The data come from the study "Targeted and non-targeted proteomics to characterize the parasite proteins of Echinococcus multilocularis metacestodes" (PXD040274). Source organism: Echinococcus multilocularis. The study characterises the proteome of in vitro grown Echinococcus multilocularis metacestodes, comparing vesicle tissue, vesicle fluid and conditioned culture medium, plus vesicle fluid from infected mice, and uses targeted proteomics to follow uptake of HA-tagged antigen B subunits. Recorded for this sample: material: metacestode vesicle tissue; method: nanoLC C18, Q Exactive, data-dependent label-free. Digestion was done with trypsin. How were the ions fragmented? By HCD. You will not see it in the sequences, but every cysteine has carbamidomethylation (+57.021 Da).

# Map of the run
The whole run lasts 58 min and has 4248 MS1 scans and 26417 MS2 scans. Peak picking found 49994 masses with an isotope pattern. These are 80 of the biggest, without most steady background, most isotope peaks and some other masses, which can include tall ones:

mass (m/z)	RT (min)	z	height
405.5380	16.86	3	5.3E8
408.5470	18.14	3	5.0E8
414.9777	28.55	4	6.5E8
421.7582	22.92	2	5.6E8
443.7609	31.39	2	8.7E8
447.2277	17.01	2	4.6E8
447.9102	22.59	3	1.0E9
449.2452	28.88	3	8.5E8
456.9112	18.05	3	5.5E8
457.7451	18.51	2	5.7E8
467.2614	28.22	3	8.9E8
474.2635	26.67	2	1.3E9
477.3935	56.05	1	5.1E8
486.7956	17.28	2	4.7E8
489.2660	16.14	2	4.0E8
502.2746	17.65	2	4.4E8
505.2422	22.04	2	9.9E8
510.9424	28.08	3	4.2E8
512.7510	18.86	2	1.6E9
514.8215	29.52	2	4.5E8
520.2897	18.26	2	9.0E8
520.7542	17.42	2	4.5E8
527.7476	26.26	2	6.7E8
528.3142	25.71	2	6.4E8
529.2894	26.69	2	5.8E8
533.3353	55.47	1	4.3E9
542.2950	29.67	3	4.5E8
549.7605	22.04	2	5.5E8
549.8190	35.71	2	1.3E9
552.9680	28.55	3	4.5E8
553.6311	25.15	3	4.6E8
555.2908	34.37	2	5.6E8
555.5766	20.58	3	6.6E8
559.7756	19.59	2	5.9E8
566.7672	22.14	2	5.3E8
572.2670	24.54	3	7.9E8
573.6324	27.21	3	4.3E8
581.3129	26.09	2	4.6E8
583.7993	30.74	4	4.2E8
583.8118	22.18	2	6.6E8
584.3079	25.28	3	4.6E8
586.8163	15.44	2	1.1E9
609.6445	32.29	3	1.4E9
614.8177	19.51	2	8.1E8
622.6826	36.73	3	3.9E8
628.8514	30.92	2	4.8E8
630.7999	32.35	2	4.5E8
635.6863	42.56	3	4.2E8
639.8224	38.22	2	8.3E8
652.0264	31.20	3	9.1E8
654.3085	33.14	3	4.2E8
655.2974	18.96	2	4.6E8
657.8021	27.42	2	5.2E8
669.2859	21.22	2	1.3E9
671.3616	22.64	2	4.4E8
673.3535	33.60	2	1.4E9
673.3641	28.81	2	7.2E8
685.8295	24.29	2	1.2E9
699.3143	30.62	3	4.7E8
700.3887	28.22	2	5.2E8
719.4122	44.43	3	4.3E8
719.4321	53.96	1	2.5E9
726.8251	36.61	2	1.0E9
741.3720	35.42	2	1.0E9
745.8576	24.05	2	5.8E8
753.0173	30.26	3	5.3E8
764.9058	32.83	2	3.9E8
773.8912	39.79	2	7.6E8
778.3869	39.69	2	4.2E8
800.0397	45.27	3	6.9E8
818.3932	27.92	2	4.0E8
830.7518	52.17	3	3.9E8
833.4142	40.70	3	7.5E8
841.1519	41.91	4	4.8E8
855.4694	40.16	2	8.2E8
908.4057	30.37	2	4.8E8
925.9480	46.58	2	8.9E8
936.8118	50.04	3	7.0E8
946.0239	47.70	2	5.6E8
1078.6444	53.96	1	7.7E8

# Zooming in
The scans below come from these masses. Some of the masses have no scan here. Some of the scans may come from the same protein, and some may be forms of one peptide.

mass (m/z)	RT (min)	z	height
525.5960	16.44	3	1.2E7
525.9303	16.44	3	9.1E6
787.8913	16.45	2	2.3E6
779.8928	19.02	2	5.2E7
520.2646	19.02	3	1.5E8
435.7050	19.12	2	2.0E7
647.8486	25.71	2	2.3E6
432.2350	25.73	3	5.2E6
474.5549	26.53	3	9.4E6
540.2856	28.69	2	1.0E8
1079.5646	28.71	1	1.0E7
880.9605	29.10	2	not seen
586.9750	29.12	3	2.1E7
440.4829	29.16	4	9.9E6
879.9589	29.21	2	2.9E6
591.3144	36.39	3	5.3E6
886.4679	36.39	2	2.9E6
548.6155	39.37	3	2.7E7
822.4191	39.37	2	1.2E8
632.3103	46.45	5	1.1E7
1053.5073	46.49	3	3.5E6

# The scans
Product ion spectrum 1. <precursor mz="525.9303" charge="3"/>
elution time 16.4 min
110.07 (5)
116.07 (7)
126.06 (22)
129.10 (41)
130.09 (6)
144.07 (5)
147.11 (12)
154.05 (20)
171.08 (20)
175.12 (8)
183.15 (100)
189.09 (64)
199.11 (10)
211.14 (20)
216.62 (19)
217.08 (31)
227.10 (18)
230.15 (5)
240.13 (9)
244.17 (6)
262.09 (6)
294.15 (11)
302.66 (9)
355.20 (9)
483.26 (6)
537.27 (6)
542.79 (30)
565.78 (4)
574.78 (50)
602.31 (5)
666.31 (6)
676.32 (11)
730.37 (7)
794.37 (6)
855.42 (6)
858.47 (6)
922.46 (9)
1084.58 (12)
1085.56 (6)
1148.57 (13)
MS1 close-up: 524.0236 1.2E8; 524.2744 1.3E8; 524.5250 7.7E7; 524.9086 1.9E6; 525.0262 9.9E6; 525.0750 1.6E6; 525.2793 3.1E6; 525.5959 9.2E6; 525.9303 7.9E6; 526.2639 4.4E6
Matched peaks: y1-H2O (129.10), y1-NH3 (130.09), y1 (147.11), a2 (189.09), b2 (217.08), y2-CH4SO (230.15), y2 (294.15), PEK internal (355.20), PEKQ internal (483.26), y5 (537.27), y10-CH4SO++ (542.79), y10-H2O++ (565.78), y10++ (574.78), y6 (666.31), y7-CH4SO (730.37), y7 (794.37), y8-CH4SO (858.47), y8 (922.46), y10 (1148.57)
Suggested sequence: SEPIPEKQEGSVM(+15.99)K via the M+1 peak
Reliability: secure

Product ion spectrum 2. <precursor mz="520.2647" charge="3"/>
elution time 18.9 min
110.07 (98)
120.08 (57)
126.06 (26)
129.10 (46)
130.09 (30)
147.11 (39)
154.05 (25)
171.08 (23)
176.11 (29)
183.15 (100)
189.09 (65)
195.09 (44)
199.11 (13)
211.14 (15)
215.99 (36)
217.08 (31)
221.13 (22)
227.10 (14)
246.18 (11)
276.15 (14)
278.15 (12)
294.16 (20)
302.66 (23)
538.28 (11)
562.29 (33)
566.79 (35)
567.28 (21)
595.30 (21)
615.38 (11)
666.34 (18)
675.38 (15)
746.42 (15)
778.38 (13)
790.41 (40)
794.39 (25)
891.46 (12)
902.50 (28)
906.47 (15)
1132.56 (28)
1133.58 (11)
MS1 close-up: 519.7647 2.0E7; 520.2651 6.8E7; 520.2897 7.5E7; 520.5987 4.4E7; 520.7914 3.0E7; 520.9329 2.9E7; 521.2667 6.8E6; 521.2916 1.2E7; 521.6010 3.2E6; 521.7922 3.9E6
Matched peaks: y1-H2O (129.10), y1-NH3 (130.09), y1 (147.11), a2 (189.09), b2 (217.08), y2 (278.15), y10++ (566.79), y7 (778.38), b8-H2O (891.46), y8 (906.47), y10 (1132.56)
Suggested sequence: SEPIPEKQEGSVMK
Reliability: probable
Probable second peptide in the scan: HGVMIGAQVK [z=2] - b2 (195.09), y2 (246.18), b3 (294.16), b5 (538.28), b6 (595.30), y6 (615.38), b7 (666.34), y7 (746.42), b8 (794.39)

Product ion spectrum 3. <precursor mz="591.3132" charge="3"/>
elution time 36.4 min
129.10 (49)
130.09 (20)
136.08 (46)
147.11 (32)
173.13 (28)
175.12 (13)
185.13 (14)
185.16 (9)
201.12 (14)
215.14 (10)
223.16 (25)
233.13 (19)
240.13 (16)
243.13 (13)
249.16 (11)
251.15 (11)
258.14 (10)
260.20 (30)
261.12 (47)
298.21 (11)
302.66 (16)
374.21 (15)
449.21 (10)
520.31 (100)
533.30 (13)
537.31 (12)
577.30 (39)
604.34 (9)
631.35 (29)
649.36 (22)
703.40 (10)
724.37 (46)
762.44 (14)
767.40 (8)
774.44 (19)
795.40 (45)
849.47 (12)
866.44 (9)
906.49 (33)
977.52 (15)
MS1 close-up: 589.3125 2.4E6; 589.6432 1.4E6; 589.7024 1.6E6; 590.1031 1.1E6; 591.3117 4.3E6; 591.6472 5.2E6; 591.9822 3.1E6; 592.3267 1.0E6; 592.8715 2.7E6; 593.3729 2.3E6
Matched peaks: y1-H2O (129.10), y1-NH3 (130.09), immonium Y (136.08), y1 (147.11), SL-CO internal (173.13), SL internal (201.12), LE-CO internal (215.14), PY-CO internal (233.13), GSL-H2O internal (240.13), LE internal (243.13), GSL internal (258.14), y2 (260.20), PY internal (261.12), PYI internal (374.21), FVSD internal (449.21), y4 (520.31), b5 (577.30), y5-H2O (631.35), y5 (649.36), b6 (724.37), y6 (762.44), b7 (795.40), y7 (849.47), b8 (866.44), y8 (906.49), y9 (977.52)
Suggested sequence: KFVSDFAAGSLEPYIK
Reliability: secure

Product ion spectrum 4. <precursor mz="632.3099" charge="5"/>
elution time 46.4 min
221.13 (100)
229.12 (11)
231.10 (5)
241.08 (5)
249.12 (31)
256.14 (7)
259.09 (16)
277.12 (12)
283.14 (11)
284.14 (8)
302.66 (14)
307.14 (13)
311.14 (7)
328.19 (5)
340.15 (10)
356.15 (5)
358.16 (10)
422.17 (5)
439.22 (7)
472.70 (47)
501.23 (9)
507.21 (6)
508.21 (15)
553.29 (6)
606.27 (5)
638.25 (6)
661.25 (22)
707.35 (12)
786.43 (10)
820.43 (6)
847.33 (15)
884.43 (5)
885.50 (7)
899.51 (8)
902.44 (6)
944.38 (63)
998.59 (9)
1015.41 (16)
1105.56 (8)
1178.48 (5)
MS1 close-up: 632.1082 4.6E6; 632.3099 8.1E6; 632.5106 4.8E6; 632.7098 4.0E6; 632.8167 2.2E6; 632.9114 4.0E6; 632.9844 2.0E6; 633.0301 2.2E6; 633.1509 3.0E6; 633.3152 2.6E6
Matched peaks: a2 (221.13), EV internal (229.12), EE-CO internal (231.10), EE-H2O internal (241.08), b2 (249.12), PW-CO internal (256.14), EE internal (259.09), FE internal (277.12), FY-CO internal (283.14), PW internal (284.14), y2 (307.14), FY internal (311.14), EVV internal (328.19), EEV-H2O internal (340.15), EEV internal (358.16), y7++ (472.70), y4 (501.23), b4 (507.21), y8++ (508.21), b5 (606.27), PWCGH internal (638.25), y5 (661.25), y6 (847.33), y7 (944.38), y8 (1015.41), y9 (1178.48)
Suggested sequence: TFEEVVLDKSKDVLVEFYAPWCGHCK via the M+1 peak
Reliability: probable

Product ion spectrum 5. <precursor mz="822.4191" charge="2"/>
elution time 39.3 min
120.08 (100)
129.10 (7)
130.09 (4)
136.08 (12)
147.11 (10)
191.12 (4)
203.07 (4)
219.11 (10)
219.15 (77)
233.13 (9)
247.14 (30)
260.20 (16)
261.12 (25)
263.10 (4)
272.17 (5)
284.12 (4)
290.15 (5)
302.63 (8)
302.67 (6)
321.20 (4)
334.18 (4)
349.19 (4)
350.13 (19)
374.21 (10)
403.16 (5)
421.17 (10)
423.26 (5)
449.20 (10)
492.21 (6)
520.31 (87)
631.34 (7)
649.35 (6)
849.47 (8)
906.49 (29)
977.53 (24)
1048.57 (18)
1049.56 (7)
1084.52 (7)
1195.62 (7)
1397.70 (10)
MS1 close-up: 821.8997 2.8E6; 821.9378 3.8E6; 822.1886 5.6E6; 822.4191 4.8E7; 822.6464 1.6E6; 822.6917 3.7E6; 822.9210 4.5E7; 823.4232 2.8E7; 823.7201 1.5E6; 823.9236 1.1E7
Compared with scan 3, this peptide measures about 128.09 Da lighter. Recurring here: scan 3's y1, y2, y4, y5, y7, y8 and y9. Shifted by that mass: scan 3's b5 to 449.20 (b4 here).
Matched peaks: immonium F (120.08), y1-H2O (129.10), y1-NH3 (130.09), immonium Y (136.08), y1 (147.11), FA-CO internal (191.12), SD internal (203.07), FA internal (219.11), a2 (219.15), PY-CO internal (233.13), b2 (247.14), y2 (260.20), PY internal (261.12), DF internal (263.10), FAA internal (290.15), b3 (334.18), SDF internal (350.13), PYI internal (374.21), y3 (423.26), b4 (449.20), y4 (520.31), y5-H2O (631.34), y5 (649.35), y7 (849.47), y8 (906.49), y9 (977.53), y10 (1048.57), y11 (1195.62), y13 (1397.70)
Suggested sequence: FVSDFAAGSLEPYIK
Reliability: secure

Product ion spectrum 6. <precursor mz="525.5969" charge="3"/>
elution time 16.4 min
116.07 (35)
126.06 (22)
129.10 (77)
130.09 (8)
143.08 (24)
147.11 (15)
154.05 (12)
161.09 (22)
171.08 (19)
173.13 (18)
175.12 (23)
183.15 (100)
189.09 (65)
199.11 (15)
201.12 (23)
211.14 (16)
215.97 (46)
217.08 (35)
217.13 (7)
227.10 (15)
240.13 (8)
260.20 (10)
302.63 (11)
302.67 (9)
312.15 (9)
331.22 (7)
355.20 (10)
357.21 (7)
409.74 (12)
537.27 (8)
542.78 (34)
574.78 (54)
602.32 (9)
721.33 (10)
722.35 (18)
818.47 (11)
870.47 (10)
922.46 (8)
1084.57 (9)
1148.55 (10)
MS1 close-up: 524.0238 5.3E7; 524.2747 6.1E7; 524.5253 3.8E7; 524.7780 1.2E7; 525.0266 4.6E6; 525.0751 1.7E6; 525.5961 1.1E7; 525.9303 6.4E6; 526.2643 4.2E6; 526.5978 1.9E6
Against scan 2, this peptide measures about 16.00 Da heavier. Recurring here: scan 2's b2 and y1. Shifted by that mass, divided by the ion's charge: that scan's y8 to 922.46, y10++ to 574.78.
Matched peaks: y1-H2O (129.10), y1-NH3 (130.09), y1 (147.11), a2 (189.09), b2 (217.08), PEK internal (355.20), y5 (537.27), y10-CH4SO++ (542.78), y10++ (574.78), y6-CH4SO (602.32), y8 (922.46), y10-CH4SO (1084.57)
Suggested sequence: SEPIPEKQEGSVM(+15.99)K
Reliability: probable

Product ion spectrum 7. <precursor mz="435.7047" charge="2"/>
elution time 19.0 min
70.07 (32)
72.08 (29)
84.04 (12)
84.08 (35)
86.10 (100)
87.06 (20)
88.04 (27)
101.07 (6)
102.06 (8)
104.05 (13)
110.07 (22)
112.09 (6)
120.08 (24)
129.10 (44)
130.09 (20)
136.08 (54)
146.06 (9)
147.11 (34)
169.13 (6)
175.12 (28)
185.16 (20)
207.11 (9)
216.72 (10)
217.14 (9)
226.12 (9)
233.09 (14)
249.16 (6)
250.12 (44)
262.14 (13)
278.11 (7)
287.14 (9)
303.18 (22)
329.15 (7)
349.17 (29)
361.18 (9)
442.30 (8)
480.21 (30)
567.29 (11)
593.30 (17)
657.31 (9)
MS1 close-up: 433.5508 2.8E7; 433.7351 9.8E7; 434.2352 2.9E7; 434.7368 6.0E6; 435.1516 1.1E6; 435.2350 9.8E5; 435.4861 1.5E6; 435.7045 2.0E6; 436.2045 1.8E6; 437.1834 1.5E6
Matched peaks: immonium K-NH3 (84.08), immonium L/I (86.10), a1 (87.06), immonium D (88.04), immonium M (104.05), y1-H2O (129.10), y1-NH3 (130.09), immonium Y (136.08), y1 (147.11), a2 (250.12), y2 (262.14), b2 (278.11), y3 (349.17), y4 (480.21), y5 (593.30)
Suggested sequence: NYLMSDK
Reliability: secure

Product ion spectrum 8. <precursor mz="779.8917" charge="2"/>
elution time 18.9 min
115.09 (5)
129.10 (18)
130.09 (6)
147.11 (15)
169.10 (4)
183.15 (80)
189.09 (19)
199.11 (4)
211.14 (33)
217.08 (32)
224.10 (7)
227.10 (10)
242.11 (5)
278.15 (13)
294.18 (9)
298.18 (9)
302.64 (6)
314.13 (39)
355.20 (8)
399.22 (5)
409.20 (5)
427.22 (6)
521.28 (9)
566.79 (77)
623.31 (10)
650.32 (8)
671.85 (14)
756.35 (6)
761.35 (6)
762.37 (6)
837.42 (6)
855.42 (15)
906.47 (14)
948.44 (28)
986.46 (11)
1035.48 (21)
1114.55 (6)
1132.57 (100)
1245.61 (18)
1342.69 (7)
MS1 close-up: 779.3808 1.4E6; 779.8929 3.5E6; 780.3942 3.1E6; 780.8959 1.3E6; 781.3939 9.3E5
The same neutral mass as scan 2, at another charge and at about the same time. Shared peaks include scan 2's b2, y1, y2, y8, y10 and y10++.
Matched peaks: y1-H2O (129.10), y1-NH3 (130.09), y1 (147.11), PI-CO internal (183.15), a2 (189.09), EP-CO internal (199.11), PI internal (211.14), b2 (217.08), EP internal (227.10), y2 (278.15), b3 (314.13), PEK internal (355.20), a4 (399.22), b4-H2O (409.20), b4 (427.22), y5 (521.28), y10++ (566.79), y6 (650.32), y12++ (671.85), y7-NH3 (761.35), y8 (906.47), y10-H2O (1114.55), y10 (1132.57), y12 (1342.69)
Suggested sequence: SEPIPEKQEGSVMK
Reliability: secure

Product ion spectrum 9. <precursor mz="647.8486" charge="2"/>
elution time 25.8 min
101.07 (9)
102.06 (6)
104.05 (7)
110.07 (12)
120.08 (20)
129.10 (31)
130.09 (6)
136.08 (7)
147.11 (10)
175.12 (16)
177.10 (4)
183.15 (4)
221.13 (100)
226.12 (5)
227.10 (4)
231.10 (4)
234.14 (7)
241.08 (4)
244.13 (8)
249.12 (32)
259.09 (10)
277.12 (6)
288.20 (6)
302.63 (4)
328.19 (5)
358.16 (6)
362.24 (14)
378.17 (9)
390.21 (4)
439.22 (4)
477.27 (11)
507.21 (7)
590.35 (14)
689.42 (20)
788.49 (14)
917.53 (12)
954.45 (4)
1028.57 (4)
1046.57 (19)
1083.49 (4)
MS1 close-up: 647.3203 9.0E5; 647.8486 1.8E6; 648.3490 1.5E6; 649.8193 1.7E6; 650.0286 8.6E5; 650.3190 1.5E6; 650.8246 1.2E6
Matched peaks: immonium E (102.06), immonium F (120.08), y1-H2O (129.10), y1-NH3 (130.09), y1 (147.11), a2 (221.13), EE-CO internal (231.10), y2 (234.14), EE-H2O internal (241.08), DK internal (244.13), b2 (249.12), EE internal (259.09), FE internal (277.12), EVV internal (328.19), EEV internal (358.16), y3 (362.24), b3 (378.17), y4 (477.27), b4 (507.21), y5 (590.35), y6 (689.42), y7 (788.49), y8 (917.53), y9-H2O (1028.57), y9 (1046.57)
Suggested sequence: TFEEVVLDKSK
Reliability: secure

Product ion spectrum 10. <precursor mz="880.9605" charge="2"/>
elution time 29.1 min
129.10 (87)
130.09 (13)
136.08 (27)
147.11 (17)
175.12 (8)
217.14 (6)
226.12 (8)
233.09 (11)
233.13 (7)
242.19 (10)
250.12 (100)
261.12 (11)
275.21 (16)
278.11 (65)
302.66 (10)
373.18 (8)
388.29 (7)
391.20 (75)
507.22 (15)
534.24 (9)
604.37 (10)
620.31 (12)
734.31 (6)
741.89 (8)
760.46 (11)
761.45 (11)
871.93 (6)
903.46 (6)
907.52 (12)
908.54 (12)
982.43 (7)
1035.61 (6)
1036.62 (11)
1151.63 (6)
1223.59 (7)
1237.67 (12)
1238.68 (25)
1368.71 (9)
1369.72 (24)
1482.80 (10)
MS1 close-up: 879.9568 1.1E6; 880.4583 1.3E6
Matched peaks: y1-H2O (129.10), y1-NH3 (130.09), immonium Y (136.08), y1 (147.11), LK internal (242.19), a2 (250.12), y2 (275.21), b2 (278.11), b3-H2O (373.18), y3 (388.29), b3 (391.20), y5 (604.37), y7 (760.46), y8 (907.52), y8 isotope (908.54), b8-NH3 (982.43), y9 (1035.61), y11 (1237.67), y11 isotope (1238.68), y12 (1368.71), y12 isotope (1369.72)
Suggested sequence: NYLMSDKFGVSELKK via the M+2 peak
Reliability: secure

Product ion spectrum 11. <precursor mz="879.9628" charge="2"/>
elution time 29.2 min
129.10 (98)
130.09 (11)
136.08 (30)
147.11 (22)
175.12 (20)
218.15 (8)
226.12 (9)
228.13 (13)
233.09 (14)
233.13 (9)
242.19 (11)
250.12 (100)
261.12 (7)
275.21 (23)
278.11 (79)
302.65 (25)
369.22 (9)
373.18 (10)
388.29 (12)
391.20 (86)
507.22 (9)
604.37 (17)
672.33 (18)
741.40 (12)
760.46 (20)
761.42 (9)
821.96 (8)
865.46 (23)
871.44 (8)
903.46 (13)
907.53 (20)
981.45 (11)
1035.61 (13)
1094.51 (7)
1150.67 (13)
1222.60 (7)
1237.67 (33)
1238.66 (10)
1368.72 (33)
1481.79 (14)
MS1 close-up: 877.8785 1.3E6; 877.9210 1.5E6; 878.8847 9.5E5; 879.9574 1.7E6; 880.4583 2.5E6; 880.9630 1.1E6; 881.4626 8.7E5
Relative to scan 7, this peptide measures about 888.52 Da heavier. Recurring here: scan 7's b2 and y1. Shifted by that mass: that scan's y2 to 1150.67 (y10 here), y3 to 1237.67 (y11 here), y4 to 1368.72 (y12 here), y5 to 1481.79 (y13 here).
Matched peaks: y1-H2O (129.10), y1-NH3 (130.09), immonium Y (136.08), y1 (147.11), LK internal (242.19), a2 (250.12), y2 (275.21), b2 (278.11), b3-H2O (373.18), y3 (388.29), b3 (391.20), y5 (604.37), y13++ (741.40), y7 (760.46), p-NH3++ (871.44), y8 (907.53), b8-H2O (981.45), y9 (1035.61), y10 (1150.67), y11 (1237.67), y12 (1368.72), y13 (1481.79)
Suggested sequence: NYLMSDKFGVSELKK
Reliability: secure

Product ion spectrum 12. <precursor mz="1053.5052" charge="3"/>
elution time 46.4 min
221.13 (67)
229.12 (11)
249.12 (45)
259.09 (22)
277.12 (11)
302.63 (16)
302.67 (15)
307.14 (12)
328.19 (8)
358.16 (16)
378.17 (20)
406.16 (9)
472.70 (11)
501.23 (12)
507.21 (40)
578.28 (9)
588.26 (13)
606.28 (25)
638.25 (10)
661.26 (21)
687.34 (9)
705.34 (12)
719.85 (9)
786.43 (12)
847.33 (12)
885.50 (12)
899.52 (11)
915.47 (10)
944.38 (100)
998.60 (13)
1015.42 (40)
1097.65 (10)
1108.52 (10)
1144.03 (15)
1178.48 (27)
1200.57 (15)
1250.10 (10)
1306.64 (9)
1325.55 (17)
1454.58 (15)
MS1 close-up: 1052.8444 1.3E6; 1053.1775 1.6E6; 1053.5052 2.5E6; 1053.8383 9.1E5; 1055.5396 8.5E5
Matched peaks: a2 (221.13), EV internal (229.12), b2 (249.12), EE internal (259.09), FE internal (277.12), y2 (307.14), EVV internal (328.19), EEV internal (358.16), b3 (378.17), FEE internal (406.16), y7++ (472.70), y4 (501.23), b4 (507.21), a5 (578.28), b5-H2O (588.26), b5 (606.28), PWCGH internal (638.25), y5 (661.26), b6-H2O (687.34), b6 (705.34), y6 (847.33), y7 (944.38), y8 (1015.42), y9 (1178.48), y10 (1325.55), y11 (1454.58)
Suggested sequence: TFEEVVLDKSKDVLVEFYAPWCGHCK via the M+2 peak
Reliability: probable

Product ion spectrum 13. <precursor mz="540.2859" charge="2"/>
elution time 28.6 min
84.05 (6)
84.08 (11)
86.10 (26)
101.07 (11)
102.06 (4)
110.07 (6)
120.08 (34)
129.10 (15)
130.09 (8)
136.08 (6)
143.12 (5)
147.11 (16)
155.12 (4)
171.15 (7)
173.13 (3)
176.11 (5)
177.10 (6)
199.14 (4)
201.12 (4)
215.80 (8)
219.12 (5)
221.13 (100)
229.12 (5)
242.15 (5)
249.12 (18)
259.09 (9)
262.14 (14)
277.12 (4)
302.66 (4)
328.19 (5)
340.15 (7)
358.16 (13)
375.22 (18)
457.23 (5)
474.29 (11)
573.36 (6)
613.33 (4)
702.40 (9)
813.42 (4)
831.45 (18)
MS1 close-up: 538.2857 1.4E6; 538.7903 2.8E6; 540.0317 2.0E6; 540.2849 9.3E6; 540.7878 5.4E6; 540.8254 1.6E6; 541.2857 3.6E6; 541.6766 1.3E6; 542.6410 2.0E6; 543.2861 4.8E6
Compared with scan 9, the neutral mass is about 215.13 Da lighter. Shared peaks include scan 9's b2 and y1. Moved by the same mass: that scan's y4 to 262.14 (y2 here), y5 to 375.22 (y3 here), y6 to 474.29 (y4 here), y7 to 573.36 (y5 here), y8 to 702.40 (y6 here).
Matched peaks: immonium E-H2O (84.05), immonium K-NH3 (84.08), immonium L/I (86.10), immonium E (102.06), immonium F (120.08), y1-H2O (129.10), y1-NH3 (130.09), y1 (147.11), VV-CO internal (171.15), VV internal (199.14), EV-CO internal (201.12), a2 (221.13), EV internal (229.12), b2 (249.12), EE internal (259.09), y2 (262.14), FE internal (277.12), EVV internal (328.19), EEV-H2O internal (340.15), EEV internal (358.16), y3 (375.22), EEVV internal (457.23), y4 (474.29), y5 (573.36), y6 (702.40), y7 (831.45)
Suggested sequence: TFEEVVLDK
Reliability: secure

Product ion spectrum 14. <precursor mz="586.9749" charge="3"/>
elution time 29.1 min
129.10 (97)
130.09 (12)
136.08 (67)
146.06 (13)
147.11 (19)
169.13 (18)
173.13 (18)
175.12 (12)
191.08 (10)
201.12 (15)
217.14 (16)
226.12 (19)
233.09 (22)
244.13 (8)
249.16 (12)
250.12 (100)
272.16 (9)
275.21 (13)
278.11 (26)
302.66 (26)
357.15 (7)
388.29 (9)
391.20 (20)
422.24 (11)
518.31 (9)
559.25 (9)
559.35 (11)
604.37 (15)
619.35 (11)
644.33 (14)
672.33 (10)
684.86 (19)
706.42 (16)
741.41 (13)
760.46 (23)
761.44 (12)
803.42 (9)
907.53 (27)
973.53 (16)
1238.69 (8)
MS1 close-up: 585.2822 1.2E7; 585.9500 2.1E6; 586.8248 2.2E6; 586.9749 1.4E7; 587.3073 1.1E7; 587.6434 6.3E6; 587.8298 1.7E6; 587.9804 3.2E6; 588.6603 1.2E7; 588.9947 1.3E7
Same neutral mass as scan 11, in a different charge state and at about the same time. The peaks in common include that scan's b3, y1, y2, y3, y5, y7, y8 and y13++.
Matched peaks: y1-H2O (129.10), y1-NH3 (130.09), immonium Y (136.08), y1 (147.11), DK internal (244.13), a2 (250.12), y2 (275.21), b2 (278.11), y3 (388.29), b3 (391.20), y9++ (518.31), y5 (604.37), y11++ (619.35), y12++ (684.86), y13++ (741.41), y7 (760.46), y8 (907.53)
Suggested sequence: NYLMSDKFGVSELKK
Reliability: secure

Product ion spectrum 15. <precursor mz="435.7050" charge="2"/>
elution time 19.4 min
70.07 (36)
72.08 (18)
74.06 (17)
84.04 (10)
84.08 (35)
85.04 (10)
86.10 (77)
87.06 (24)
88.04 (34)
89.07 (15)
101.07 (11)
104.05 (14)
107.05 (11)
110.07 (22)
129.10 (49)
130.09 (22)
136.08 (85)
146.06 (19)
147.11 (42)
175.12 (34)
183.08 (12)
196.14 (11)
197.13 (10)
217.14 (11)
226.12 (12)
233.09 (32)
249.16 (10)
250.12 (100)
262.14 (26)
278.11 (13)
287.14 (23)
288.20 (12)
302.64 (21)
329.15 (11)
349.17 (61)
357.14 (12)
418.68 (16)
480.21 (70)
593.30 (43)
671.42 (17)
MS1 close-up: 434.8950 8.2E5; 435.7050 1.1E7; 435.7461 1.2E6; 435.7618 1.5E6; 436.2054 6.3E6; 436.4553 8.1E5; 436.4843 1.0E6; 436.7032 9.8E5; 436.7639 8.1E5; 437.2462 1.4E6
Same precursor as scan 7 and at about the same time. Recurring here: scan 7's b2, y1, y2, y3, y4 and y5.
Matched peaks: immonium K-NH3 (84.08), immonium L/I (86.10), a1 (87.06), immonium D (88.04), immonium M (104.05), y1-H2O (129.10), y1-NH3 (130.09), immonium Y (136.08), y1 (147.11), a2 (250.12), y2 (262.14), b2 (278.11), y3 (349.17), y4 (480.21), y5 (593.30)
Suggested sequence: NYLMSDK
Reliability: secure

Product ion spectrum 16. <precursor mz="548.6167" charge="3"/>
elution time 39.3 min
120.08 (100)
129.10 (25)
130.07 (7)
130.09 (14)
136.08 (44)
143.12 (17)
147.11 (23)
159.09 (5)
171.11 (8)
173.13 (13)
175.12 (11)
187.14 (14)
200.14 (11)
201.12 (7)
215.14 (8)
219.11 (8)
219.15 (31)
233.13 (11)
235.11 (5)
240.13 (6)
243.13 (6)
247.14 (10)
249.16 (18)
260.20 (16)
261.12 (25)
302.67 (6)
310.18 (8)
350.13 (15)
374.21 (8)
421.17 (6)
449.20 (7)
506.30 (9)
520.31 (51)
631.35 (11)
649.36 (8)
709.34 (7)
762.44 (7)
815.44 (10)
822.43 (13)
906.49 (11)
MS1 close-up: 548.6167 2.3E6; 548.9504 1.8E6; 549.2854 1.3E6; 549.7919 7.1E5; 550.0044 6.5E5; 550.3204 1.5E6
Same neutral mass as scan 5, at another charge and at about the same time. Shared peaks include scan 5's b2, b4, y1, y2, y4, y5 and y8.
Matched peaks: immonium F (120.08), y1-H2O (129.10), y1-NH3 (130.09), immonium Y (136.08), y1 (147.11), SL-CO internal (173.13), SL internal (201.12), LE-CO internal (215.14), FA internal (219.11), a2 (219.15), PY-CO internal (233.13), LE internal (243.13), b2 (247.14), y2 (260.20), PY internal (261.12), SDF internal (350.13), PYI internal (374.21), b4 (449.20), y4 (520.31), y5-H2O (631.35), y5 (649.36), y6 (762.44), y8 (906.49)
Suggested sequence: FVSDFAAGSLEPYIK
Reliability: secure

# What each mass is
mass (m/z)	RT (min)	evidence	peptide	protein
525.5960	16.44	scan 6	SEPIPEKQEGSVM(+15.99)K	Protein disulfide-isomerase (A0A068YGS7)
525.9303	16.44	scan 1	SEPIPEKQEGSVM(+15.99)K via the M+1 peak	Protein disulfide-isomerase (A0A068YGS7)
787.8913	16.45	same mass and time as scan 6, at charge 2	SEPIPEKQEGSVM(+15.99)K	Protein disulfide-isomerase (A0A068YGS7)
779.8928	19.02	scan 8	SEPIPEKQEGSVMK	Protein disulfide-isomerase (A0A068YGS7)
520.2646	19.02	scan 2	SEPIPEKQEGSVMK	Protein disulfide-isomerase (A0A068YGS7)
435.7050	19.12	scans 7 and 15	NYLMSDK	Protein disulfide-isomerase (A0A068YGS7)
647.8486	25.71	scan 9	TFEEVVLDKSK	Protein disulfide-isomerase (A0A068YGS7)
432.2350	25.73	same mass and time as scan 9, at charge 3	TFEEVVLDKSK	Protein disulfide-isomerase (A0A068YGS7)
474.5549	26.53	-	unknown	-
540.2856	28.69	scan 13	TFEEVVLDK	Protein disulfide-isomerase (A0A068YGS7)
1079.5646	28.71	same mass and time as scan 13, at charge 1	TFEEVVLDK	Protein disulfide-isomerase (A0A068YGS7)
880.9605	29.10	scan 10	NYLMSDKFGVSELKK via the M+2 peak	Protein disulfide-isomerase (A0A068YGS7)
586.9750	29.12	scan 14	NYLMSDKFGVSELKK	Protein disulfide-isomerase (A0A068YGS7)
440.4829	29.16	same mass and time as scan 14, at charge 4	NYLMSDKFGVSELKK	Protein disulfide-isomerase (A0A068YGS7)
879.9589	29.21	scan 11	NYLMSDKFGVSELKK	Protein disulfide-isomerase (A0A068YGS7)
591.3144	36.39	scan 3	KFVSDFAAGSLEPYIK	Protein disulfide-isomerase (A0A068YGS7)
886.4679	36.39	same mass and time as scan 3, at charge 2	KFVSDFAAGSLEPYIK	Protein disulfide-isomerase (A0A068YGS7)
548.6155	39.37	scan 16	FVSDFAAGSLEPYIK	Protein disulfide-isomerase (A0A068YGS7)
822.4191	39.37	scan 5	FVSDFAAGSLEPYIK	Protein disulfide-isomerase (A0A068YGS7)
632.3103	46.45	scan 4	TFEEVVLDKSKDVLVEFYAPWCGHCK via the M+1 peak	Protein disulfide-isomerase (A0A068YGS7)
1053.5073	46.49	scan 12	TFEEVVLDKSKDVLVEFYAPWCGHCK via the M+2 peak	Protein disulfide-isomerase (A0A068YGS7)

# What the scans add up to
- Scans 1, 2, 3, 4, 5, 6, 7, 8, 9, 10, 11, 12, 13, 14, 15 and 16: 8 peptides of Protein disulfide-isomerase (EmuJ_001022300, A0A068YGS7). These scans cover residues 551-594 and 599-624 of its 716 residues.